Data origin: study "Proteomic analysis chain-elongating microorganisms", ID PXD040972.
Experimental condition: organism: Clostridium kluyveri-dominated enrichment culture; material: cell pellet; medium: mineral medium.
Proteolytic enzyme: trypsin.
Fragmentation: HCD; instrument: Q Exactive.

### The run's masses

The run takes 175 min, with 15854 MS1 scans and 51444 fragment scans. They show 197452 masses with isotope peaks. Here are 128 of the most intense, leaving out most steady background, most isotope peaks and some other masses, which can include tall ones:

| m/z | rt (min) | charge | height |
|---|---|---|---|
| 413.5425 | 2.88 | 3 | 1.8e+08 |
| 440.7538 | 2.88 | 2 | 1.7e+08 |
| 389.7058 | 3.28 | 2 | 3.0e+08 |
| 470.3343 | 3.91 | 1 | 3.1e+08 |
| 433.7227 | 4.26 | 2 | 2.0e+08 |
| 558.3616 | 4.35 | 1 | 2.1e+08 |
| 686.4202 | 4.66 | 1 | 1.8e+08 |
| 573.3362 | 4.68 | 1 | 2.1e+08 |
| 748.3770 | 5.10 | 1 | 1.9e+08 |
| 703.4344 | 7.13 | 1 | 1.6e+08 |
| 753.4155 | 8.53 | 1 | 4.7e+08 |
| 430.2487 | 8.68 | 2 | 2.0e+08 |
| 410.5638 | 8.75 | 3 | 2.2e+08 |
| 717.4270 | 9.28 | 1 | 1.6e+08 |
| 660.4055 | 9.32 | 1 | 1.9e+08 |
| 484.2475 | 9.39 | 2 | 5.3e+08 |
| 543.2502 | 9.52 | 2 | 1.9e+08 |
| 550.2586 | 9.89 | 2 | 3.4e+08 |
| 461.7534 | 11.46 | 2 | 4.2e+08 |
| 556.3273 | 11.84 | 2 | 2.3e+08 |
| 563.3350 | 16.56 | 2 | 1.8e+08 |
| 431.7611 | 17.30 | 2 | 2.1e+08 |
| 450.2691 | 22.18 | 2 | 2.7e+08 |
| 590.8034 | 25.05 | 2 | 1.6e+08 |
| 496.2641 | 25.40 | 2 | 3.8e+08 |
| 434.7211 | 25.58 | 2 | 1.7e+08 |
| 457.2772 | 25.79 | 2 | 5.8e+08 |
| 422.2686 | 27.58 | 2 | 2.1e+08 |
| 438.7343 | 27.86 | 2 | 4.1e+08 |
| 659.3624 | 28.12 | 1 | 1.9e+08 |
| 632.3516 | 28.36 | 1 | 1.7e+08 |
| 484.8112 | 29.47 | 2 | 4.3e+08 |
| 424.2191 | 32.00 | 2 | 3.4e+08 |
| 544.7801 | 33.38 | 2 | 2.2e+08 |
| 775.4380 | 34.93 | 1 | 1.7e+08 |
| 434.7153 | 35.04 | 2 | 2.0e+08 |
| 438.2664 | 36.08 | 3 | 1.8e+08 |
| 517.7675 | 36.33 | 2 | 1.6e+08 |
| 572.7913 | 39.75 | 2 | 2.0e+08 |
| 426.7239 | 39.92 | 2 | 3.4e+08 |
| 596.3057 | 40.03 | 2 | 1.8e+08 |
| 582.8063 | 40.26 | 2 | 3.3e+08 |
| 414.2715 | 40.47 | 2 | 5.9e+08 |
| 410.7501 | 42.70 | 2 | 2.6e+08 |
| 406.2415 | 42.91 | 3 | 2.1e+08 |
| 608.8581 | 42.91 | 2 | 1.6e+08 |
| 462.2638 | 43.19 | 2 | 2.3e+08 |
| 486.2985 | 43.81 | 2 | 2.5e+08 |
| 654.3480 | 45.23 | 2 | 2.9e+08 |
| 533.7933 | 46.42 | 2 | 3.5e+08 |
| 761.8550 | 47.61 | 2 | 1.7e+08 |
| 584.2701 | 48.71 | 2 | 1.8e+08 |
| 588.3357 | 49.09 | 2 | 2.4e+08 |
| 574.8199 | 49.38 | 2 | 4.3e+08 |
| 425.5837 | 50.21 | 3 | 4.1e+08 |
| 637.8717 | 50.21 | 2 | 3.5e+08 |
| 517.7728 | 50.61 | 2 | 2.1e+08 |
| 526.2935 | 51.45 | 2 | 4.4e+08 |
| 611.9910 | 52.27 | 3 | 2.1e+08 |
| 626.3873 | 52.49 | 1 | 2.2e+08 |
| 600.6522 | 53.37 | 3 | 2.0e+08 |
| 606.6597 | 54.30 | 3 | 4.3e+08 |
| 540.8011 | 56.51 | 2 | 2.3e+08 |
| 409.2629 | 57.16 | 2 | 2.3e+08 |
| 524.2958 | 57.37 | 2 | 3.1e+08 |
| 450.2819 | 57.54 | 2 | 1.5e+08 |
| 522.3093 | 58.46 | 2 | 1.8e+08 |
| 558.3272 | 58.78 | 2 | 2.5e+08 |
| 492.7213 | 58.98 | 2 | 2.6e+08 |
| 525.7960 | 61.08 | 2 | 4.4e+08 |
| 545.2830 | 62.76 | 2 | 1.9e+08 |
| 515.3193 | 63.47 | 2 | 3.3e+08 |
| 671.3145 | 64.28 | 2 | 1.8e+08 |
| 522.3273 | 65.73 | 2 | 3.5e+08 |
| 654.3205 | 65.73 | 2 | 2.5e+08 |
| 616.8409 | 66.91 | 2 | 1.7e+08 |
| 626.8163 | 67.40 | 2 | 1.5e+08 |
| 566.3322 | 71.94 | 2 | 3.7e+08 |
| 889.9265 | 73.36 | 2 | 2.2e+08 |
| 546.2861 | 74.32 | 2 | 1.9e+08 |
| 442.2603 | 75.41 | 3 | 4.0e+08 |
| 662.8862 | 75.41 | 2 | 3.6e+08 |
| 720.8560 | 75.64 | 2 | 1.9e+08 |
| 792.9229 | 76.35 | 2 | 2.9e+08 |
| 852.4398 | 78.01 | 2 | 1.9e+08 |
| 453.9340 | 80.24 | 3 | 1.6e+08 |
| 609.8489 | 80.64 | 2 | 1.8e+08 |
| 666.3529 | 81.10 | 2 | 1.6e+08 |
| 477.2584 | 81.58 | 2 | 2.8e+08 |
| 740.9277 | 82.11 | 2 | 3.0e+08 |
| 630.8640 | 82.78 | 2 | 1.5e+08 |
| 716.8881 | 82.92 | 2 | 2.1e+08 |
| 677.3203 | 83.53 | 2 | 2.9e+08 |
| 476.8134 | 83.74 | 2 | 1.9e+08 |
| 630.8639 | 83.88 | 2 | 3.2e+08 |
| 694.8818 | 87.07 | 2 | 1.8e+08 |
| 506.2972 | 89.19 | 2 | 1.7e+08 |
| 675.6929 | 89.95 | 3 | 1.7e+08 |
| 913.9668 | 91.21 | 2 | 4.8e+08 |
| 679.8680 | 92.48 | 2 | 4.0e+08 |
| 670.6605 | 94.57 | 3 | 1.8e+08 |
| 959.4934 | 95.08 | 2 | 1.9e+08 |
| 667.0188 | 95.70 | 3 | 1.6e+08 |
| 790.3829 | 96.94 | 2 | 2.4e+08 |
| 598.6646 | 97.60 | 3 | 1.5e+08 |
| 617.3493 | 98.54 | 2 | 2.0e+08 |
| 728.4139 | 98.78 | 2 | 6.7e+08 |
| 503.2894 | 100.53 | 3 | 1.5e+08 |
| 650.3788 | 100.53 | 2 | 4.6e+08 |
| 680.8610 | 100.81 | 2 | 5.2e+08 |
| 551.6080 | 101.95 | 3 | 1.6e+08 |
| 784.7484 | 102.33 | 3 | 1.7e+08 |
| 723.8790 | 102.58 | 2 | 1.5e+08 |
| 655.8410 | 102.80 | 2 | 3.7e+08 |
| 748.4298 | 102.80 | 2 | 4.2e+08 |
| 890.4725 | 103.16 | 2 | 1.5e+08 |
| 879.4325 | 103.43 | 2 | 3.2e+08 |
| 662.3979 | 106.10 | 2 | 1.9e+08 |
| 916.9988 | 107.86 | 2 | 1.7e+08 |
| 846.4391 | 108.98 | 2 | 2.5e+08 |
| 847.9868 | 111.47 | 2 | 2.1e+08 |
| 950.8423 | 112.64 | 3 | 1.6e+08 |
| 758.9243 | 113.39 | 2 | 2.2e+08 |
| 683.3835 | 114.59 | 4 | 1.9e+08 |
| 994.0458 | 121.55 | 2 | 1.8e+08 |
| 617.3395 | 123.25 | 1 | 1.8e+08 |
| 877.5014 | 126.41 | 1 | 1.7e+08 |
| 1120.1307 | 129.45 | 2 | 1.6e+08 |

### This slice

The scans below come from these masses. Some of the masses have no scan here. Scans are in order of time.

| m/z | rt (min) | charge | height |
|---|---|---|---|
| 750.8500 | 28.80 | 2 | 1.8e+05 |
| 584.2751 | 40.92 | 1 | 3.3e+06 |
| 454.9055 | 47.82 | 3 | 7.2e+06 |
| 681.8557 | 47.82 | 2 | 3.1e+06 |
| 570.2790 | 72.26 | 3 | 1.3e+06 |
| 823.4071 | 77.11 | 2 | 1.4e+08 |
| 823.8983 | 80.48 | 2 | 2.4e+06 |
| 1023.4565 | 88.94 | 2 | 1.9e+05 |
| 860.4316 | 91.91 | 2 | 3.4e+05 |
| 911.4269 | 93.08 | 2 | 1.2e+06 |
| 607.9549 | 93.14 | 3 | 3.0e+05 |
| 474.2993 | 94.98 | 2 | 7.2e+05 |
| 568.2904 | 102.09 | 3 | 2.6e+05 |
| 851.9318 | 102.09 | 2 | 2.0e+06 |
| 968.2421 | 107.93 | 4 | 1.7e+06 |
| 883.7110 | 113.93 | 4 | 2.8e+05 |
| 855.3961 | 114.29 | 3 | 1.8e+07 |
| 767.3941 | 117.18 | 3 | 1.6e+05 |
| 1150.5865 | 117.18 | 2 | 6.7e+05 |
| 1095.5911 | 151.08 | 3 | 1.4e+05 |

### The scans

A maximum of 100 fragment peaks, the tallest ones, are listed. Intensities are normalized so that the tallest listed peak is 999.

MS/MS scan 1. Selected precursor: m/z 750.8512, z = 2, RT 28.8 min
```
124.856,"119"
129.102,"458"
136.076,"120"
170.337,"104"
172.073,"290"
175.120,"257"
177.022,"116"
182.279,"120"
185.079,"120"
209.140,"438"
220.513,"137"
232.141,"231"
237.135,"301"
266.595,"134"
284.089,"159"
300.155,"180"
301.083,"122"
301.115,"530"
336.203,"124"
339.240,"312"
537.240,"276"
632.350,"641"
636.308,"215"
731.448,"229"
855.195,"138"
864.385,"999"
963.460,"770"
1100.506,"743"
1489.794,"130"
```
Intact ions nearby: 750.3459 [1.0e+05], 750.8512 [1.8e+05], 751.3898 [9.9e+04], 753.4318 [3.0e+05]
Proposed peptide: GNEVHVITC(cam)EEGR via the M+1 peak
Reliability: secure, 99%
Not ruled out: none close
Fragment ions: {"175.120": "y1 +R", "232.141": "y2 +G", "864.385": "y7", "963.460": "y8 +V", "1100.506": "y9 +H", "172.073": "b2 +GN", "301.115": "b3 +E", "537.240": "b5 +VH", "636.308": "b6 +V", "284.089": "b3-NH3", "209.140": "int(VH-CO)", "237.135": "int(VH)", "336.203": "int(VHV)"}

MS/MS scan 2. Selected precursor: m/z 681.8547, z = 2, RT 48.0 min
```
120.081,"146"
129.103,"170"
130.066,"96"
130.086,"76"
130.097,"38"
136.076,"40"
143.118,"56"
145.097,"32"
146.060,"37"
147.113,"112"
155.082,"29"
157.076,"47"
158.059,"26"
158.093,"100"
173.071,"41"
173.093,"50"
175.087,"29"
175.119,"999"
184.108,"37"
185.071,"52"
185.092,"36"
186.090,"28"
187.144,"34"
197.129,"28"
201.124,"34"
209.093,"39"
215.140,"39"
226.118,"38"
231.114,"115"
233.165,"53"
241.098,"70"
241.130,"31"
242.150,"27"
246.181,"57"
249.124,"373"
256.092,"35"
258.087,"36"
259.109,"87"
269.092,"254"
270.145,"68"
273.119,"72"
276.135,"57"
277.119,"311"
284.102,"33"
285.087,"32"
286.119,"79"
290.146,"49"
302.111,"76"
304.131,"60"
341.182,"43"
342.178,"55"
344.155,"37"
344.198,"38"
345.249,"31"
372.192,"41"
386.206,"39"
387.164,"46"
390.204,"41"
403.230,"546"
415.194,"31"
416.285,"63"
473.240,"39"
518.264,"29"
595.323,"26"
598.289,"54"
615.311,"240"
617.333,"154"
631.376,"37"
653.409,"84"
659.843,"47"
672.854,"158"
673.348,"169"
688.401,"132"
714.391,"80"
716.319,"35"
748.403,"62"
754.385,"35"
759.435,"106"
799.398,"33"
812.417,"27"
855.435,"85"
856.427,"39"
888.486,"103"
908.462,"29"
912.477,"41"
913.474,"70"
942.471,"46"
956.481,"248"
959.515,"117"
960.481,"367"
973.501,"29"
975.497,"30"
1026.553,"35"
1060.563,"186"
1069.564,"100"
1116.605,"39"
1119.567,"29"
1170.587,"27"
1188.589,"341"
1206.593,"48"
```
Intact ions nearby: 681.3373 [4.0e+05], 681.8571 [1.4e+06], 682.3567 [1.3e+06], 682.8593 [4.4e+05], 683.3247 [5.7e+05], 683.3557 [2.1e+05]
Proposed peptide: EFITTRPDIDR
Reliability: secure, 99%
Not ruled out: none close
Fragment ions: {"175.119": "y1 +R", "290.146": "y2 +D", "403.230": "y3 +I", "518.264": "y4 +D", "615.311": "y5 +P", "386.206": "y6^2+ +R", "973.501": "y8 +TT", "617.333": "y10^2+ +FI", "277.119": "b2 +EF", "390.204": "b3 +I", "748.403": "b6 +TTR", "960.481": "b8 +PD", "1188.589": "b10 +ID", "158.093": "y1-NH3", "273.119": "y2-NH3", "598.289": "y5-NH3", "754.385": "y6-NH3", "855.435": "y7-NH3", "956.481": "y8-NH3", "1069.564": "y9-NH3", "259.109": "b2-H2O", "372.192": "b3-H2O", "473.240": "b4-H2O", "942.471": "b8-H2O", "1170.587": "b10-H2O", "249.124": "a2", "672.854": "parent-H2O^2+", "673.348": "parent-NH3^2+", "187.144": "int(IT-CO)", "197.129": "int(IT-H2O)", "215.140": "int(IT)", "120.081": "imm. F"}

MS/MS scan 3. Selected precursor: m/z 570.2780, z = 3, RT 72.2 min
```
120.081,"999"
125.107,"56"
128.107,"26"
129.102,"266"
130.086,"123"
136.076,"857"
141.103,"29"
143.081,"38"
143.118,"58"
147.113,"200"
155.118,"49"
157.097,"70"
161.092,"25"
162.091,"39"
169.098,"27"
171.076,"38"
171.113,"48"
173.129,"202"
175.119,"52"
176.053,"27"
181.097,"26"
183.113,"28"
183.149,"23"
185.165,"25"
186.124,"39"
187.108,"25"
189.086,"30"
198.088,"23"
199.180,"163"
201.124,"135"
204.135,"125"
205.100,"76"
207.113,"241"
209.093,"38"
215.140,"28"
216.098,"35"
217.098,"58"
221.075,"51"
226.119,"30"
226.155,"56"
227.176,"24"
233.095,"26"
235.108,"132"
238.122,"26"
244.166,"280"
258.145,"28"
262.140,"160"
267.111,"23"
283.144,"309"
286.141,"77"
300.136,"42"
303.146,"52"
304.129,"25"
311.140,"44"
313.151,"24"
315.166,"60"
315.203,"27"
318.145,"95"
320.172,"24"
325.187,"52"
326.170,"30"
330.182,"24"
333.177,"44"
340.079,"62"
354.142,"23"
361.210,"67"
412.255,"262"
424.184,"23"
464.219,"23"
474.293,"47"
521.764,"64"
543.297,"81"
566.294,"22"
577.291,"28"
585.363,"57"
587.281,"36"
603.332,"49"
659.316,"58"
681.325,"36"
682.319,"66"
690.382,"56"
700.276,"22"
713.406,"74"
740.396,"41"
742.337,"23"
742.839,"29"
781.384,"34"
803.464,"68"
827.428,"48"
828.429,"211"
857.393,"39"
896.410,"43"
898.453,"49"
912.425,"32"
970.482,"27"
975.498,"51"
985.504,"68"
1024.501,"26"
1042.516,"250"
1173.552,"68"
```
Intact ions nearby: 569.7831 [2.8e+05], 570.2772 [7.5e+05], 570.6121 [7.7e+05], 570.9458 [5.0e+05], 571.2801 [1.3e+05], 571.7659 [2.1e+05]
Proposed peptide: LSFSTMGSASHELVDK
Reliability: secure, 99%
Not ruled out: none close
Fragment ions: {"147.113": "y1 +K", "262.140": "y2 +D", "361.210": "y3 +V", "474.293": "y4 +L", "603.332": "y5 +E", "740.396": "y6 +H", "827.428": "y7 +S", "898.453": "y8 +A", "985.504": "y9 +S", "1042.516": "y10 +G", "521.764": "y10^2+", "1173.552": "y11 +M", "587.281": "y11^2+", "681.325": "y13^2+ +ST", "201.124": "b2 +LS", "129.102": "y1-H2O", "130.086": "y1-NH3", "1024.501": "y10-H2O", "183.113": "b2-H2O", "330.182": "b3-H2O", "173.129": "a2", "198.088": "int(GSA-H2O)", "216.098": "int(GSA)", "354.142": "int(SHE)", "120.081": "imm. F"}

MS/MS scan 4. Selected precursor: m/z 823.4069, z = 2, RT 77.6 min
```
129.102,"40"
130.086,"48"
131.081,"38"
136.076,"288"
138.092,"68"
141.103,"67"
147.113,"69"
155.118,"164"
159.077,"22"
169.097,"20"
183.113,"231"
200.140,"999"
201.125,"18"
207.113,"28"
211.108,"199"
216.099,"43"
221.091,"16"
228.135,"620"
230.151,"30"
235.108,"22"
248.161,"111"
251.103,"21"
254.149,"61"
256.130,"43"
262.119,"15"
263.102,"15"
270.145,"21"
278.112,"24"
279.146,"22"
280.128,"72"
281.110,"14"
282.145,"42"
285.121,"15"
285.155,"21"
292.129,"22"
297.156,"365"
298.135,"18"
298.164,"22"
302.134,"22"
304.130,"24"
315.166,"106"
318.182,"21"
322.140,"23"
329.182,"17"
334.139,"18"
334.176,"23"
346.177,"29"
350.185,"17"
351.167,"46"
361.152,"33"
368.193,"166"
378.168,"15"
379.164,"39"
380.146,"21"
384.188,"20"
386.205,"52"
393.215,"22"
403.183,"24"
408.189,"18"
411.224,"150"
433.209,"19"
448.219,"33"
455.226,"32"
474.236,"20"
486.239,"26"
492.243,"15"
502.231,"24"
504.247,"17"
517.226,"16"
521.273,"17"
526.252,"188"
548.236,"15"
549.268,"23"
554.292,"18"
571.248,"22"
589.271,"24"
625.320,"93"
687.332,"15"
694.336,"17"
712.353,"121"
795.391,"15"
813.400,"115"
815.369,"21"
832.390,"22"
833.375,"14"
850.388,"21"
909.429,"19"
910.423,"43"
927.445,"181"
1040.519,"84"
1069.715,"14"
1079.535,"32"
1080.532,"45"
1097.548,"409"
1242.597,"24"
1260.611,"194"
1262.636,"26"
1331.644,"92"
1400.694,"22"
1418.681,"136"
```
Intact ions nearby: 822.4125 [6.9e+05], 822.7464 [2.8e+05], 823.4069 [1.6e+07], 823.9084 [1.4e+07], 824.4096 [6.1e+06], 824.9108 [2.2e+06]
Proposed peptide: NLSAYGLNTSVDYTK
Reliability: secure, 99%
Not ruled out: none close
Fragment ions: {"147.113": "y1 +K", "248.161": "y2 +T", "411.224": "y3 +Y", "526.252": "y4 +D", "625.320": "y5 +V", "712.353": "y6 +S", "813.400": "y7 +T", "927.445": "y8 +N", "1040.519": "y9 +L", "1097.548": "y10 +G", "1260.611": "y11 +Y", "1331.644": "y12 +A", "1418.681": "y13 +S", "228.135": "b2 +NL", "315.166": "b3 +S", "386.205": "b4 +A", "549.268": "b5 +Y", "129.102": "y1-H2O", "130.086": "y1-NH3", "230.151": "y2-H2O", "393.215": "y3-H2O", "694.336": "y6-H2O", "795.391": "y7-H2O", "909.429": "y8-H2O", "910.423": "y8-NH3", "1079.535": "y10-H2O", "1242.597": "y11-H2O", "211.108": "b2-NH3", "297.156": "b3-H2O", "368.193": "b4-H2O", "200.140": "a2", "521.273": "a5", "131.081": "int(SA-CO)", "159.077": "int(SA)", "183.113": "int(LS-H2O)", "201.125": "int(LS)", "207.113": "int(AY-CO)", "216.099": "int(NT)", "221.091": "int(YG)", "235.108": "int(AY)", "285.155": "int(GLN)", "292.129": "int(AYG)", "302.134": "int(SVD)", "304.130": "int(SAY-H2O)", "322.140": "int(SAY)", "329.182": "int(LNT)", "334.176": "int(YGL)", "378.168": "int(VDY)", "379.164": "int(SAYG)", "380.146": "int(DYT)", "403.183": "int(TSVD)", "448.219": "int(YGLN)", "136.076": "imm. Y"}

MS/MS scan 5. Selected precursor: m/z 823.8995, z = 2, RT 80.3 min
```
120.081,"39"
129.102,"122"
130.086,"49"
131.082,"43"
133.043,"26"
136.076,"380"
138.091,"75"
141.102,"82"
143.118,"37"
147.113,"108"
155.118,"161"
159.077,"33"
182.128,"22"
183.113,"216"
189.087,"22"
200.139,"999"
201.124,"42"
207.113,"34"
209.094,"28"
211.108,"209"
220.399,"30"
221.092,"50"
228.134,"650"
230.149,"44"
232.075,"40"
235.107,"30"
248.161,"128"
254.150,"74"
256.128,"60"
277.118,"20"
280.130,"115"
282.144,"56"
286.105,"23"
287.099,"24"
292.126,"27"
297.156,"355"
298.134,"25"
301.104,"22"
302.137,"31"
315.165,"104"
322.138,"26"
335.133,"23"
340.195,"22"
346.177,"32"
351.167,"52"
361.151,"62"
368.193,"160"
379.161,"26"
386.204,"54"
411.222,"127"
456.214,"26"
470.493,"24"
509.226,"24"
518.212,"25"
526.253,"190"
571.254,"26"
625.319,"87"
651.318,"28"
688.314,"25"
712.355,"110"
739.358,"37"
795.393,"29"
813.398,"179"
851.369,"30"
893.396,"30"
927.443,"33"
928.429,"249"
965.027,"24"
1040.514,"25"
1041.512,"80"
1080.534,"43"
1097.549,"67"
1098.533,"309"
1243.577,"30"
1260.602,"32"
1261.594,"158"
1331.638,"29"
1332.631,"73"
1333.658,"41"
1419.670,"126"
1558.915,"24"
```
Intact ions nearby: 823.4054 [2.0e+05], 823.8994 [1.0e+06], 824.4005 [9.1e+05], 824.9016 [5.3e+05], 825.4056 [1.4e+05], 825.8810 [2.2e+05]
Relative to scan 4, the neutral mass is about 0.99 Da heavier. Recurring here: scan 4's b4, y1, y2, y3, y4, y5, y6 and y7. Moved by the same mass: scan 4's y8 to 928.429, y9 to 1041.512, y10 to 1098.533, y11 to 1261.594, y12 to 1332.631.
Proposed peptide: NLSAYGLN(deam)TSVDYTK
Reliability: secure, 99%
Not ruled out: none close
Fragment ions: {"147.113": "y1 +K", "248.161": "y2 +T", "411.222": "y3 +Y", "526.253": "y4 +D", "625.319": "y5 +V", "712.355": "y6 +S", "813.398": "y7 +T", "928.429": "y8 +N(deam)", "1041.512": "y9 +L", "1098.533": "y10 +G", "1261.594": "y11 +Y", "1332.631": "y12 +A", "1419.670": "y13 +S", "228.134": "b2 +NL", "315.165": "b3 +S", "386.204": "b4 +A", "129.102": "y1-H2O", "130.086": "y1-NH3", "230.149": "y2-H2O", "509.226": "y4-NH3", "795.393": "y7-H2O", "1080.534": "y10-H2O", "1243.577": "y11-H2O", "211.108": "b2-NH3", "297.156": "b3-H2O", "368.193": "b4-H2O", "200.139": "a2", "131.082": "int(SA-CO)", "159.077": "int(SA)", "183.113": "int(LS-H2O)", "189.087": "int(TS)", "201.124": "int(LS)", "207.113": "int(AY-CO)", "221.092": "int(YG)", "235.107": "int(AY)", "302.137": "int(SVD)", "322.138": "int(SAY)", "379.161": "int(SAYG)", "136.076": "imm. Y"}

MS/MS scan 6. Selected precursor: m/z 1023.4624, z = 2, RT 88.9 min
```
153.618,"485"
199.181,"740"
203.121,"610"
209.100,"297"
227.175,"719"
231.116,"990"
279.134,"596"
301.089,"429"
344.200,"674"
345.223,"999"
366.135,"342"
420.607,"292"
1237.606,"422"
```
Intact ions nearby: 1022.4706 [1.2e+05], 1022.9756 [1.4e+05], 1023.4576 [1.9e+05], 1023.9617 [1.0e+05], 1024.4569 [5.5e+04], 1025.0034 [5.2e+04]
Proposed peptide: no confident match

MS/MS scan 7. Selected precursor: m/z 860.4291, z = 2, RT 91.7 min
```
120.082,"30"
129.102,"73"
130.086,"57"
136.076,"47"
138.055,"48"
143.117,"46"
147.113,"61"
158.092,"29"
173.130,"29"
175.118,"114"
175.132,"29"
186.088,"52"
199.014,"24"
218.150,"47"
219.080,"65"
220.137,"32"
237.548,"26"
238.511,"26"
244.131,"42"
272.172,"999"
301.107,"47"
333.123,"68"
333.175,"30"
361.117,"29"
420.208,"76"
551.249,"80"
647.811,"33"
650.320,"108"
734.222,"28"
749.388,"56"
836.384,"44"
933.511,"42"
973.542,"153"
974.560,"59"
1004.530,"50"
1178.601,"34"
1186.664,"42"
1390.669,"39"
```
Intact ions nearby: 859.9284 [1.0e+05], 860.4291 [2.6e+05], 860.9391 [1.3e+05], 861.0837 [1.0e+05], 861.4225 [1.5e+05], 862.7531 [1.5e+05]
Proposed peptide: AM(ox)NAENVGALFVVDPR via the M+1 peak
Reliability: favoured, 75%
Not ruled out: none close
Fragment ions: {"175.118": "y1 +R", "272.172": "y2 +P", "973.542": "y9", "1186.664": "y11 +NV", "219.080": "b2 +AM(ox)", "333.123": "b3 +N", "158.092": "y1-NH3", "186.088": "int(NA)", "120.082": "imm. F"}

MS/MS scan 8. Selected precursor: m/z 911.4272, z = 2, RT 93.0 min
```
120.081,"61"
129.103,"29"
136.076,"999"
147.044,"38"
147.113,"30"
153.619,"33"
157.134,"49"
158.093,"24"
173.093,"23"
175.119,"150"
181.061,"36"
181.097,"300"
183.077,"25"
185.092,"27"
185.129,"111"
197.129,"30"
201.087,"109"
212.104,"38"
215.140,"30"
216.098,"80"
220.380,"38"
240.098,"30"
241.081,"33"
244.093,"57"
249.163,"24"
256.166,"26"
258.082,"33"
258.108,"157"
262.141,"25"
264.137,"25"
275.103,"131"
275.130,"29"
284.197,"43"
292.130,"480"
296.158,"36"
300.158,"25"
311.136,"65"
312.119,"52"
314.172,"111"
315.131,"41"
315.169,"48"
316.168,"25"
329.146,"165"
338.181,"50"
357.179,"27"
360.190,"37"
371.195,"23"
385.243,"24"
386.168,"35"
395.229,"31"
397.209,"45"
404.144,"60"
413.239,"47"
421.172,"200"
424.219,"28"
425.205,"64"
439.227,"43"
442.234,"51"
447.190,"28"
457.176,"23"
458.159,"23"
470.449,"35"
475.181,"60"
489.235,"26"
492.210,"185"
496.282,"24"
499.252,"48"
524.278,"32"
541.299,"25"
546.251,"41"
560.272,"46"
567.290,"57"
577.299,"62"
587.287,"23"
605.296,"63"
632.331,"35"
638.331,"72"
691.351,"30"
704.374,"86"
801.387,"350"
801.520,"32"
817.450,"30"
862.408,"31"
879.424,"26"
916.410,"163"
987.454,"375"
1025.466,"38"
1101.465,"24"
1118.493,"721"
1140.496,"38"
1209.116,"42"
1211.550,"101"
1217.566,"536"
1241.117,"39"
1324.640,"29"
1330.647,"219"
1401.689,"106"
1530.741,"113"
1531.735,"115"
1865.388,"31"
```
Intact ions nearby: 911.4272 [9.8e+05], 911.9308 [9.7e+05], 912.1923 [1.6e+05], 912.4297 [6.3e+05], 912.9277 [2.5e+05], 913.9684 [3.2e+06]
Proposed peptide: YQEGLIMADYAQTYR
Reliability: secure, 99%
Not ruled out: none close
Fragment ions: {"175.119": "y1 +R", "338.181": "y2 +Y", "439.227": "y3 +T", "567.290": "y4 +Q", "638.331": "y5 +A", "801.387": "y6 +Y", "916.410": "y7 +D", "987.454": "y8 +A", "1118.493": "y9 +M", "1401.689": "y12 +GLI", "1530.741": "y13 +E", "292.130": "b2 +YQ", "421.172": "b3 +E", "704.374": "b6 +GLI", "158.093": "y1-NH3", "1101.465": "y9-NH3", "275.103": "b2-NH3", "404.144": "b3-NH3", "264.137": "a2", "240.098": "int(QE-H2O)", "258.108": "int(QE)", "284.197": "int(GLI)", "300.158": "int(EGL)", "315.131": "int(QEG)", "316.168": "int(IMA)", "413.239": "int(EGLI)", "136.076": "imm. Y", "1531.735": "y13 13C"}

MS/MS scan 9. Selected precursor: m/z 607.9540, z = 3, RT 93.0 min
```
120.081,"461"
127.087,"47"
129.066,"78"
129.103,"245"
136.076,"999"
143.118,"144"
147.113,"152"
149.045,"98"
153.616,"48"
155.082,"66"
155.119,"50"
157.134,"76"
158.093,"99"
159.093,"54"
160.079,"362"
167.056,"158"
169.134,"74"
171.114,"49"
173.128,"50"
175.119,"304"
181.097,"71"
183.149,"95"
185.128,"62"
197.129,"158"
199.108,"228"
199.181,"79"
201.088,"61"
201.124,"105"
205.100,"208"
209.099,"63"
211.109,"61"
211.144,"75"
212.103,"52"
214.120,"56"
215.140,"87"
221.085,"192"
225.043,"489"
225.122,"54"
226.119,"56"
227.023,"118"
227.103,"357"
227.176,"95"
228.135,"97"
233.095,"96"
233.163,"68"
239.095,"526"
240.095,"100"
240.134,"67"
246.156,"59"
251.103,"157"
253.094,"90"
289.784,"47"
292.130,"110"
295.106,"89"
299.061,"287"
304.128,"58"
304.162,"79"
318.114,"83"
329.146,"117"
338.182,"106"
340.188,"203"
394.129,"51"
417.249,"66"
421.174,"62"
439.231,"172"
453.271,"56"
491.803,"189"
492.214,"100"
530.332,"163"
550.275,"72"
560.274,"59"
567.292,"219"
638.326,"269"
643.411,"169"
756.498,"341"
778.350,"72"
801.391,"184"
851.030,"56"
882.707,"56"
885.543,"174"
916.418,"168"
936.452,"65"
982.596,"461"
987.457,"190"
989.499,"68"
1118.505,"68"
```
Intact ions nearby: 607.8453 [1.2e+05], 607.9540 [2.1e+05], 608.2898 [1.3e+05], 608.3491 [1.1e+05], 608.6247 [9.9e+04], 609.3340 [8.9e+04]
The same neutral mass as scan 8, at another charge and at about the same time. Shared peaks include that scan's y2, y3, y4, y5, y6, y7, y8 and y9.
Proposed peptide: YQEGLIMADYAQTYR
Reliability: secure, 99%
Not ruled out: none close
Fragment ions: {"175.119": "y1 +R", "338.182": "y2 +Y", "439.231": "y3 +T", "567.292": "y4 +Q", "638.326": "y5 +A", "801.391": "y6 +Y", "916.418": "y7 +D", "987.457": "y8 +A", "1118.505": "y9 +M", "292.130": "b2 +YQ", "421.174": "b3 +E", "158.093": "y1-NH3", "318.114": "int(MAD)", "136.076": "imm. Y"}

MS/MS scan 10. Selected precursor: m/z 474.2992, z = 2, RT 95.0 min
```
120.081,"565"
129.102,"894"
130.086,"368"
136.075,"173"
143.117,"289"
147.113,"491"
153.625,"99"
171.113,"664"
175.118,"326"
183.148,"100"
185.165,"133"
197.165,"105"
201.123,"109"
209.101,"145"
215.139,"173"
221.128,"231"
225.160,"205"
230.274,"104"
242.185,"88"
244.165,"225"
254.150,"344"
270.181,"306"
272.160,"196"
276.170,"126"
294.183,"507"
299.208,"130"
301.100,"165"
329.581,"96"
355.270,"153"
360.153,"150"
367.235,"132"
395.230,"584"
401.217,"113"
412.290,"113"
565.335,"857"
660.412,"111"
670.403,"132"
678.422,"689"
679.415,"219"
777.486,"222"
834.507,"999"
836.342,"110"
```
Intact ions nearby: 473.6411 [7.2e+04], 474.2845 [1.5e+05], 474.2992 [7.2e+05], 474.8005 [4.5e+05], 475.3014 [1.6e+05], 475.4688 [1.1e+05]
Proposed peptide: IGVLGLTFK
Reliability: probable, 95%
Not ruled out: none close
Fragment ions: {"147.113": "y1 +K", "294.183": "y2 +F", "395.230": "y3 +T", "565.335": "y5 +GL", "678.422": "y6 +L", "777.486": "y7 +V", "834.507": "y8 +G", "171.113": "b2 +IG", "270.181": "b3 +V", "129.102": "y1-H2O", "130.086": "y1-NH3", "276.170": "y2-H2O", "660.412": "y6-H2O", "143.117": "a2", "242.185": "a3", "215.139": "int(LT)", "254.150": "int(GLT-H2O)", "272.160": "int(GLT)", "120.081": "imm. F"}

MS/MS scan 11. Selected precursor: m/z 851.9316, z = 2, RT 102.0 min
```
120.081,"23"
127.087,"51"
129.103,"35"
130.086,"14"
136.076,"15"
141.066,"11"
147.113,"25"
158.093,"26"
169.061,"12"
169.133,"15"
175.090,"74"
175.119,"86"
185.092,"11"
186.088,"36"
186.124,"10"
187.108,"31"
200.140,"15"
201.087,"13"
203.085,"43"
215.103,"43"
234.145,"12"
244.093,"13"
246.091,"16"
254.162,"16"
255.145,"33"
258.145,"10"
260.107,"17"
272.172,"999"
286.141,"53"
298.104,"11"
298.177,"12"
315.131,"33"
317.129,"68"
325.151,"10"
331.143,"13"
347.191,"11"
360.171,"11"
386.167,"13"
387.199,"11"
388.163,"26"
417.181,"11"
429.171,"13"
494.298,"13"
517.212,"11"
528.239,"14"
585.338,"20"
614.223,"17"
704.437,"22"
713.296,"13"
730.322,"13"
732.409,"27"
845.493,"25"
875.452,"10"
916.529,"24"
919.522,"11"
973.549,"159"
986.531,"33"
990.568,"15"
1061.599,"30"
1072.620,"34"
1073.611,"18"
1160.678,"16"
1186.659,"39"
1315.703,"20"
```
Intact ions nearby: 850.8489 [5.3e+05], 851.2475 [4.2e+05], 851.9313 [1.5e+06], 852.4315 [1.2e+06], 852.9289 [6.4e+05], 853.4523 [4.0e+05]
Proposed peptide: AMNAENVGALFVVDPR
Reliability: secure, 99%
Not ruled out: none close
Fragment ions: {"175.119": "y1 +R", "272.172": "y2 +P", "387.199": "y3 +D", "585.338": "y5 +VV", "732.409": "y6 +F", "845.493": "y7 +L", "916.529": "y8 +A", "973.549": "y9 +G", "1072.620": "y10 +V", "1186.659": "y11 +N", "1315.703": "y12 +E", "203.085": "b2 +AM", "317.129": "b3 +N", "388.163": "b4 +A", "517.212": "b5 +E", "730.322": "b7 +NV", "158.093": "y1-NH3", "254.162": "y2-H2O", "255.145": "y2-NH3", "614.223": "b6-NH3", "713.296": "b7-NH3", "175.090": "a2", "360.171": "a4", "186.088": "int(NA)", "187.108": "int(VD-CO)", "201.087": "int(AE)", "215.103": "int(VD)", "244.093": "int(EN)", "246.091": "int(MN)", "315.131": "int(NAE)", "429.171": "int(NAEN)", "120.081": "imm. F"}

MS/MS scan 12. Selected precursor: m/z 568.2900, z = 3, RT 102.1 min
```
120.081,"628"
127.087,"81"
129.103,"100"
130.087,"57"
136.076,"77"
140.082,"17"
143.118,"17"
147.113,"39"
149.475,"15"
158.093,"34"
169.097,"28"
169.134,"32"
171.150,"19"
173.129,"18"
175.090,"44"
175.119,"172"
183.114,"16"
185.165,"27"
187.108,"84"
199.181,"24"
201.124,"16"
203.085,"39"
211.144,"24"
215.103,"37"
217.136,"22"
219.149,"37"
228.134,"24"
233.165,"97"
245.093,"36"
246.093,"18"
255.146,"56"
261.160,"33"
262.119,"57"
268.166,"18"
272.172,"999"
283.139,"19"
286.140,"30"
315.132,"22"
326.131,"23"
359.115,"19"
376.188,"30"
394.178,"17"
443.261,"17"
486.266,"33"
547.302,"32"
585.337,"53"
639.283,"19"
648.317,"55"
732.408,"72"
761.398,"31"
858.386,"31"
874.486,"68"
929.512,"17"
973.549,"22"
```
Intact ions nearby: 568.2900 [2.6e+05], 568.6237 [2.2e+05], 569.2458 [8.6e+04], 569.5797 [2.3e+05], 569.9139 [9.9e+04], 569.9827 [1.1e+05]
Same neutral mass as scan 11, in a different charge state and at about the same time. Recurring here: scan 11's b2, y1, y2, y5, y6 and y9.
Proposed peptide: AMNAENVGALFVVDPR
Reliability: secure, 99%
Not ruled out: none close
Fragment ions: {"175.119": "y1 +R", "272.172": "y2 +P", "486.266": "y4 +VD", "585.337": "y5 +V", "732.408": "y6 +F", "973.549": "y9 +GAL", "203.085": "b2 +AM", "858.386": "b9", "158.093": "y1-NH3", "255.146": "y2-NH3", "175.090": "a2", "187.108": "int(VD-CO)", "215.103": "int(VD)", "228.134": "int(VGA)", "233.165": "int(LF-CO)", "246.093": "int(MN)", "261.160": "int(LF)", "315.132": "int(NAE)", "120.081": "imm. F"}

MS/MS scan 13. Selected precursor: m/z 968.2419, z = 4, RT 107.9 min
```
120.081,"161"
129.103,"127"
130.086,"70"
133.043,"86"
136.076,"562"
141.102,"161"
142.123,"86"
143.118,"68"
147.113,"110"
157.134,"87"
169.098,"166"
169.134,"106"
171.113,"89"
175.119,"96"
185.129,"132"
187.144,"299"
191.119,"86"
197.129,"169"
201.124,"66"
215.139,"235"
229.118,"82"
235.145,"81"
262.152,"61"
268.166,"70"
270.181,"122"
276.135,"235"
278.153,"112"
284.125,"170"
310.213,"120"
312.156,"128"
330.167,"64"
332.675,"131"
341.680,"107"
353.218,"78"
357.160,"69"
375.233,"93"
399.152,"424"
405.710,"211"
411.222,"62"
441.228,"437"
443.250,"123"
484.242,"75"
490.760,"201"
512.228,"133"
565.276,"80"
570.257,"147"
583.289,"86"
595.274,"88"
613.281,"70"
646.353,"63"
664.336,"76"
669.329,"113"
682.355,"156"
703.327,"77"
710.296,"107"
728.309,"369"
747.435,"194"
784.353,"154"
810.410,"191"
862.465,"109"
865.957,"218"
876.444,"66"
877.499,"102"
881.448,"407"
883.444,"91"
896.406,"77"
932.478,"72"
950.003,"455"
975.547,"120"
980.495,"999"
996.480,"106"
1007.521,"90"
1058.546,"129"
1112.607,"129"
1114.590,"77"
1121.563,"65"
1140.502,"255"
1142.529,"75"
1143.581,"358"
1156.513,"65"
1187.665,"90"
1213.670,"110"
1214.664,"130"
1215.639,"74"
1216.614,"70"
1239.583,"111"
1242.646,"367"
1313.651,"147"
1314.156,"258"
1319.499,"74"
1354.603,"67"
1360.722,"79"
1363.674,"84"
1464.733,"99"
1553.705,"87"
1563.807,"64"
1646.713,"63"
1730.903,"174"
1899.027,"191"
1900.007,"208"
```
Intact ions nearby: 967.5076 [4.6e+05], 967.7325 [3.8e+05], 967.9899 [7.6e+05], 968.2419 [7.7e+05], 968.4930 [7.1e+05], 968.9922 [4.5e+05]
Proposed peptide: HGSITSVQAVYVPADDLTDPAPATTFTHLDATTVLSR via the M+2 peak
Reliability: secure, 99%
Not ruled out: none close
Fragment ions: {"175.119": "y1 +R", "262.152": "y2 +S", "375.233": "y3 +L", "747.435": "y7", "862.465": "y8 +D", "975.547": "y9 +L", "1112.607": "y10 +H", "1213.670": "y11 +T", "1360.722": "y12 +F", "1730.903": "y16", "865.957": "y16^2+", "950.003": "y18^2+ +PA", "1007.521": "y19^2+ +D", "1114.590": "y21^2+ +LT", "1313.651": "y25^2+", "583.289": "b6", "682.355": "b7 +V", "341.680": "b7^2+", "810.410": "b8 +Q", "405.710": "b8^2+", "881.448": "b9 +A", "441.228": "b9^2+", "490.760": "b10^2+ +V", "1143.581": "b11 +Y", "1242.646": "b12 +V", "565.276": "b6-H2O", "664.336": "b7-H2O", "332.675": "b7-H2O^2+", "268.166": "int(VPA)", "284.125": "int(PAD)", "312.156": "int(DLT-H2O)", "330.167": "int(DLT)", "399.152": "int(PADD)", "613.281": "int(PADDLT)", "120.081": "imm. F", "136.076": "imm. Y", "1214.664": "y11 13C", "1314.156": "y25^2+ 13C"}

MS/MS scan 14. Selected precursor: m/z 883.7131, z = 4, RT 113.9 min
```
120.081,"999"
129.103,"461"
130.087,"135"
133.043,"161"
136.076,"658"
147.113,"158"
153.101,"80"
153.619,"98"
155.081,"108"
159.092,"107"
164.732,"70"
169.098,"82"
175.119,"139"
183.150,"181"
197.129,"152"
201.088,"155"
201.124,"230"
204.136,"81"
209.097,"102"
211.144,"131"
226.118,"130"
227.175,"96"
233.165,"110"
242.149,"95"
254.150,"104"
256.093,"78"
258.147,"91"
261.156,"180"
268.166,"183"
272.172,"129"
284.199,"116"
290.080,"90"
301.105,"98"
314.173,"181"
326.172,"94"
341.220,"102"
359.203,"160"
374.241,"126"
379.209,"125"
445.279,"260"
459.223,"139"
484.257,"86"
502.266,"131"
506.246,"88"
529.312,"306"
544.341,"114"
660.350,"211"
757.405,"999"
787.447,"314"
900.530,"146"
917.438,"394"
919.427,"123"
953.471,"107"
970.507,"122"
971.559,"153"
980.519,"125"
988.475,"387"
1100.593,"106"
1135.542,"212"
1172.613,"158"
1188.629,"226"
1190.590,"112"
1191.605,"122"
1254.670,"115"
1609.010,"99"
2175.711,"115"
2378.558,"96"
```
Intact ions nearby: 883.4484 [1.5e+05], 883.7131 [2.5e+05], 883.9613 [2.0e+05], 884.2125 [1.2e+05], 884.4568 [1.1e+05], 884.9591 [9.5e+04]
Proposed peptide: TVRPGLYIAC(cam)GISGQIQHLAGM(ox)QDSGFIVAINK via the M+1 peak
Reliability: probable, 85%
Not ruled out: none close
Fragment ions: {"147.113": "y1 +K", "261.156": "y2 +N", "374.241": "y3 +I", "445.279": "y4 +A", "544.341": "y5 +V", "201.124": "b2 +TV", "787.447": "b7", "900.530": "b8 +I", "971.559": "b9 +A", "1188.629": "b11 +C(cam)G", "129.103": "y1-H2O", "130.087": "y1-NH3", "970.507": "y18-H2O^2+", "1191.605": "y23-H2O^2+", "242.149": "int(LAG)", "258.147": "int(GIS)", "268.166": "int(PGL)", "284.199": "int(IVA)", "379.209": "int(IQH)", "120.081": "imm. F", "133.043": "imm. C(cam)", "136.076": "imm. Y"}

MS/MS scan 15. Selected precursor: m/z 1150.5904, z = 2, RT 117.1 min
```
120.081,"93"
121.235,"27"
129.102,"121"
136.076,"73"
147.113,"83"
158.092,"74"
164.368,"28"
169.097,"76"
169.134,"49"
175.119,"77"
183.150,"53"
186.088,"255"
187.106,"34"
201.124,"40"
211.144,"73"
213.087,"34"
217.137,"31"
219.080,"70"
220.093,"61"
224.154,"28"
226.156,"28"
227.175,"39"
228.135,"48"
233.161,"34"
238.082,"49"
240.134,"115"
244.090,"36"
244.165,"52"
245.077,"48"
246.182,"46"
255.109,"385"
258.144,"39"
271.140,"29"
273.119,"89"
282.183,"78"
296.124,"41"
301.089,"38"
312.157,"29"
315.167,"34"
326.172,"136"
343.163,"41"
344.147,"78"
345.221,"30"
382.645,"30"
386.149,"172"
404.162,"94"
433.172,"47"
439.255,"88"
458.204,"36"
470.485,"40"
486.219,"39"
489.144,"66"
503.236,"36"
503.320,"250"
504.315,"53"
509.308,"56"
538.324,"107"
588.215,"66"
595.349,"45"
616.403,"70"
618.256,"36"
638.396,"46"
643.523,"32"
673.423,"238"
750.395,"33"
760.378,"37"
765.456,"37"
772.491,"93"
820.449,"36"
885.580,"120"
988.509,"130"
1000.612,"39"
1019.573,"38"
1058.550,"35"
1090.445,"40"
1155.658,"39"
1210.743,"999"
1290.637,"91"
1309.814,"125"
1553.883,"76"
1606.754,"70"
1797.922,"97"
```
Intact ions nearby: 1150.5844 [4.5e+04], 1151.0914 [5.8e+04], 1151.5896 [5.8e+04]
Proposed peptide: NASMVDEDEVPLDIVGIGSIVK
Reliability: secure, 99%
Not ruled out: none close
Fragment ions: {"147.113": "y1 +K", "246.182": "y2 +V", "503.320": "y5 +GSI", "616.403": "y6 +I", "673.423": "y7 +G", "772.491": "y8 +V", "885.580": "y9 +I", "1000.612": "y10 +D", "1210.743": "y12 +PL", "1309.814": "y13 +V", "1553.883": "y15 +DE", "186.088": "b2 +NA", "273.119": "b3 +S", "404.162": "b4 +M", "503.236": "b5 +V", "618.256": "b6 +D", "1090.445": "b10", "129.102": "y1-H2O", "255.109": "b3-H2O", "386.149": "b4-H2O", "158.092": "a2", "183.150": "int(PL-CO)", "201.124": "int(SI)", "211.144": "int(PL)", "219.080": "int(SM)", "228.135": "int(GIG)", "240.134": "int(IGS-H2O)", "245.077": "int(DE)", "258.144": "int(IGS)", "315.167": "int(GIGS)", "326.172": "int(EVP)", "344.147": "int(VDE)", "439.255": "int(EVPL)", "489.144": "int(DEDE)", "538.324": "int(PLDIV)", "595.349": "int(PLDIVG)"}

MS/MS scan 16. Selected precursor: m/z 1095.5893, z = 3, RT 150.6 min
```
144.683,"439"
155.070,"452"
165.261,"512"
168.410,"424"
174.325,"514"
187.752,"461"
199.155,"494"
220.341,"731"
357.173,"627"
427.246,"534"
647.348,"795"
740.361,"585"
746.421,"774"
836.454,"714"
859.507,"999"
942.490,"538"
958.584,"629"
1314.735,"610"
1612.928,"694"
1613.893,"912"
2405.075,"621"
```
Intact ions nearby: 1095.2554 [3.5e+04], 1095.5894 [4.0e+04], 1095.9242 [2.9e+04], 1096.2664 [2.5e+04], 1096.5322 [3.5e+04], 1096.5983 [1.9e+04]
Proposed peptide: ENIIQTEPM(ox)VAIDTVGAGINEIVIVVTGSGAR via the M+2 peak
Reliability: uncertain, 55%
Not ruled out: none close
Fragment ions: {"647.348": "y7", "746.421": "y8 +V", "859.507": "y9 +I", "958.584": "y10 +V", "1314.735": "y13 +NEI", "1612.928": "y17", "357.173": "b3 +ENI"}

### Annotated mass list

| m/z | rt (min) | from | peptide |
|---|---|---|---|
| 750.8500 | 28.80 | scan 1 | GNEVHVITC(cam)EEGR via the M+1 peak |
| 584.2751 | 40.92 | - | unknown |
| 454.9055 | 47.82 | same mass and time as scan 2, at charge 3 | EFITTRPDIDR |
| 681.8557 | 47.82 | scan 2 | EFITTRPDIDR |
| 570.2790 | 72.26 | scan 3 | LSFSTMGSASHELVDK |
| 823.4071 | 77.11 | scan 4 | NLSAYGLNTSVDYTK |
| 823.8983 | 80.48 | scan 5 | NLSAYGLN(deam)TSVDYTK |
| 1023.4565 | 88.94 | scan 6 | unknown |
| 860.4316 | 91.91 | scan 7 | AM(ox)NAENVGALFVVDPR via the M+1 peak (uncertain) |
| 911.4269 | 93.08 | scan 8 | YQEGLIMADYAQTYR |
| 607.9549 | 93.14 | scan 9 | YQEGLIMADYAQTYR |
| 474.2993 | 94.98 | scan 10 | IGVLGLTFK |
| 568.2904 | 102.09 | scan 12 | AMNAENVGALFVVDPR |
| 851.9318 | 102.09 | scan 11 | AMNAENVGALFVVDPR |
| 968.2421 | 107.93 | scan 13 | HGSITSVQAVYVPADDLTDPAPATTFTHLDATTVLSR via the M+2 peak |
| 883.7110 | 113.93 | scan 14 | TVRPGLYIAC(cam)GISGQIQHLAGM(ox)QDSGFIVAINK via the M+1 peak |
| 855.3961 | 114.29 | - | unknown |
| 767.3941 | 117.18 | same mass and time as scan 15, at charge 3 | NASMVDEDEVPLDIVGIGSIVK |
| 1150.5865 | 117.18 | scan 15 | NASMVDEDEVPLDIVGIGSIVK |
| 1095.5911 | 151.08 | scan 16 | ENIIQTEPM(ox)VAIDTVGAGINEIVIVVTGSGAR via the M+2 peak (uncertain) |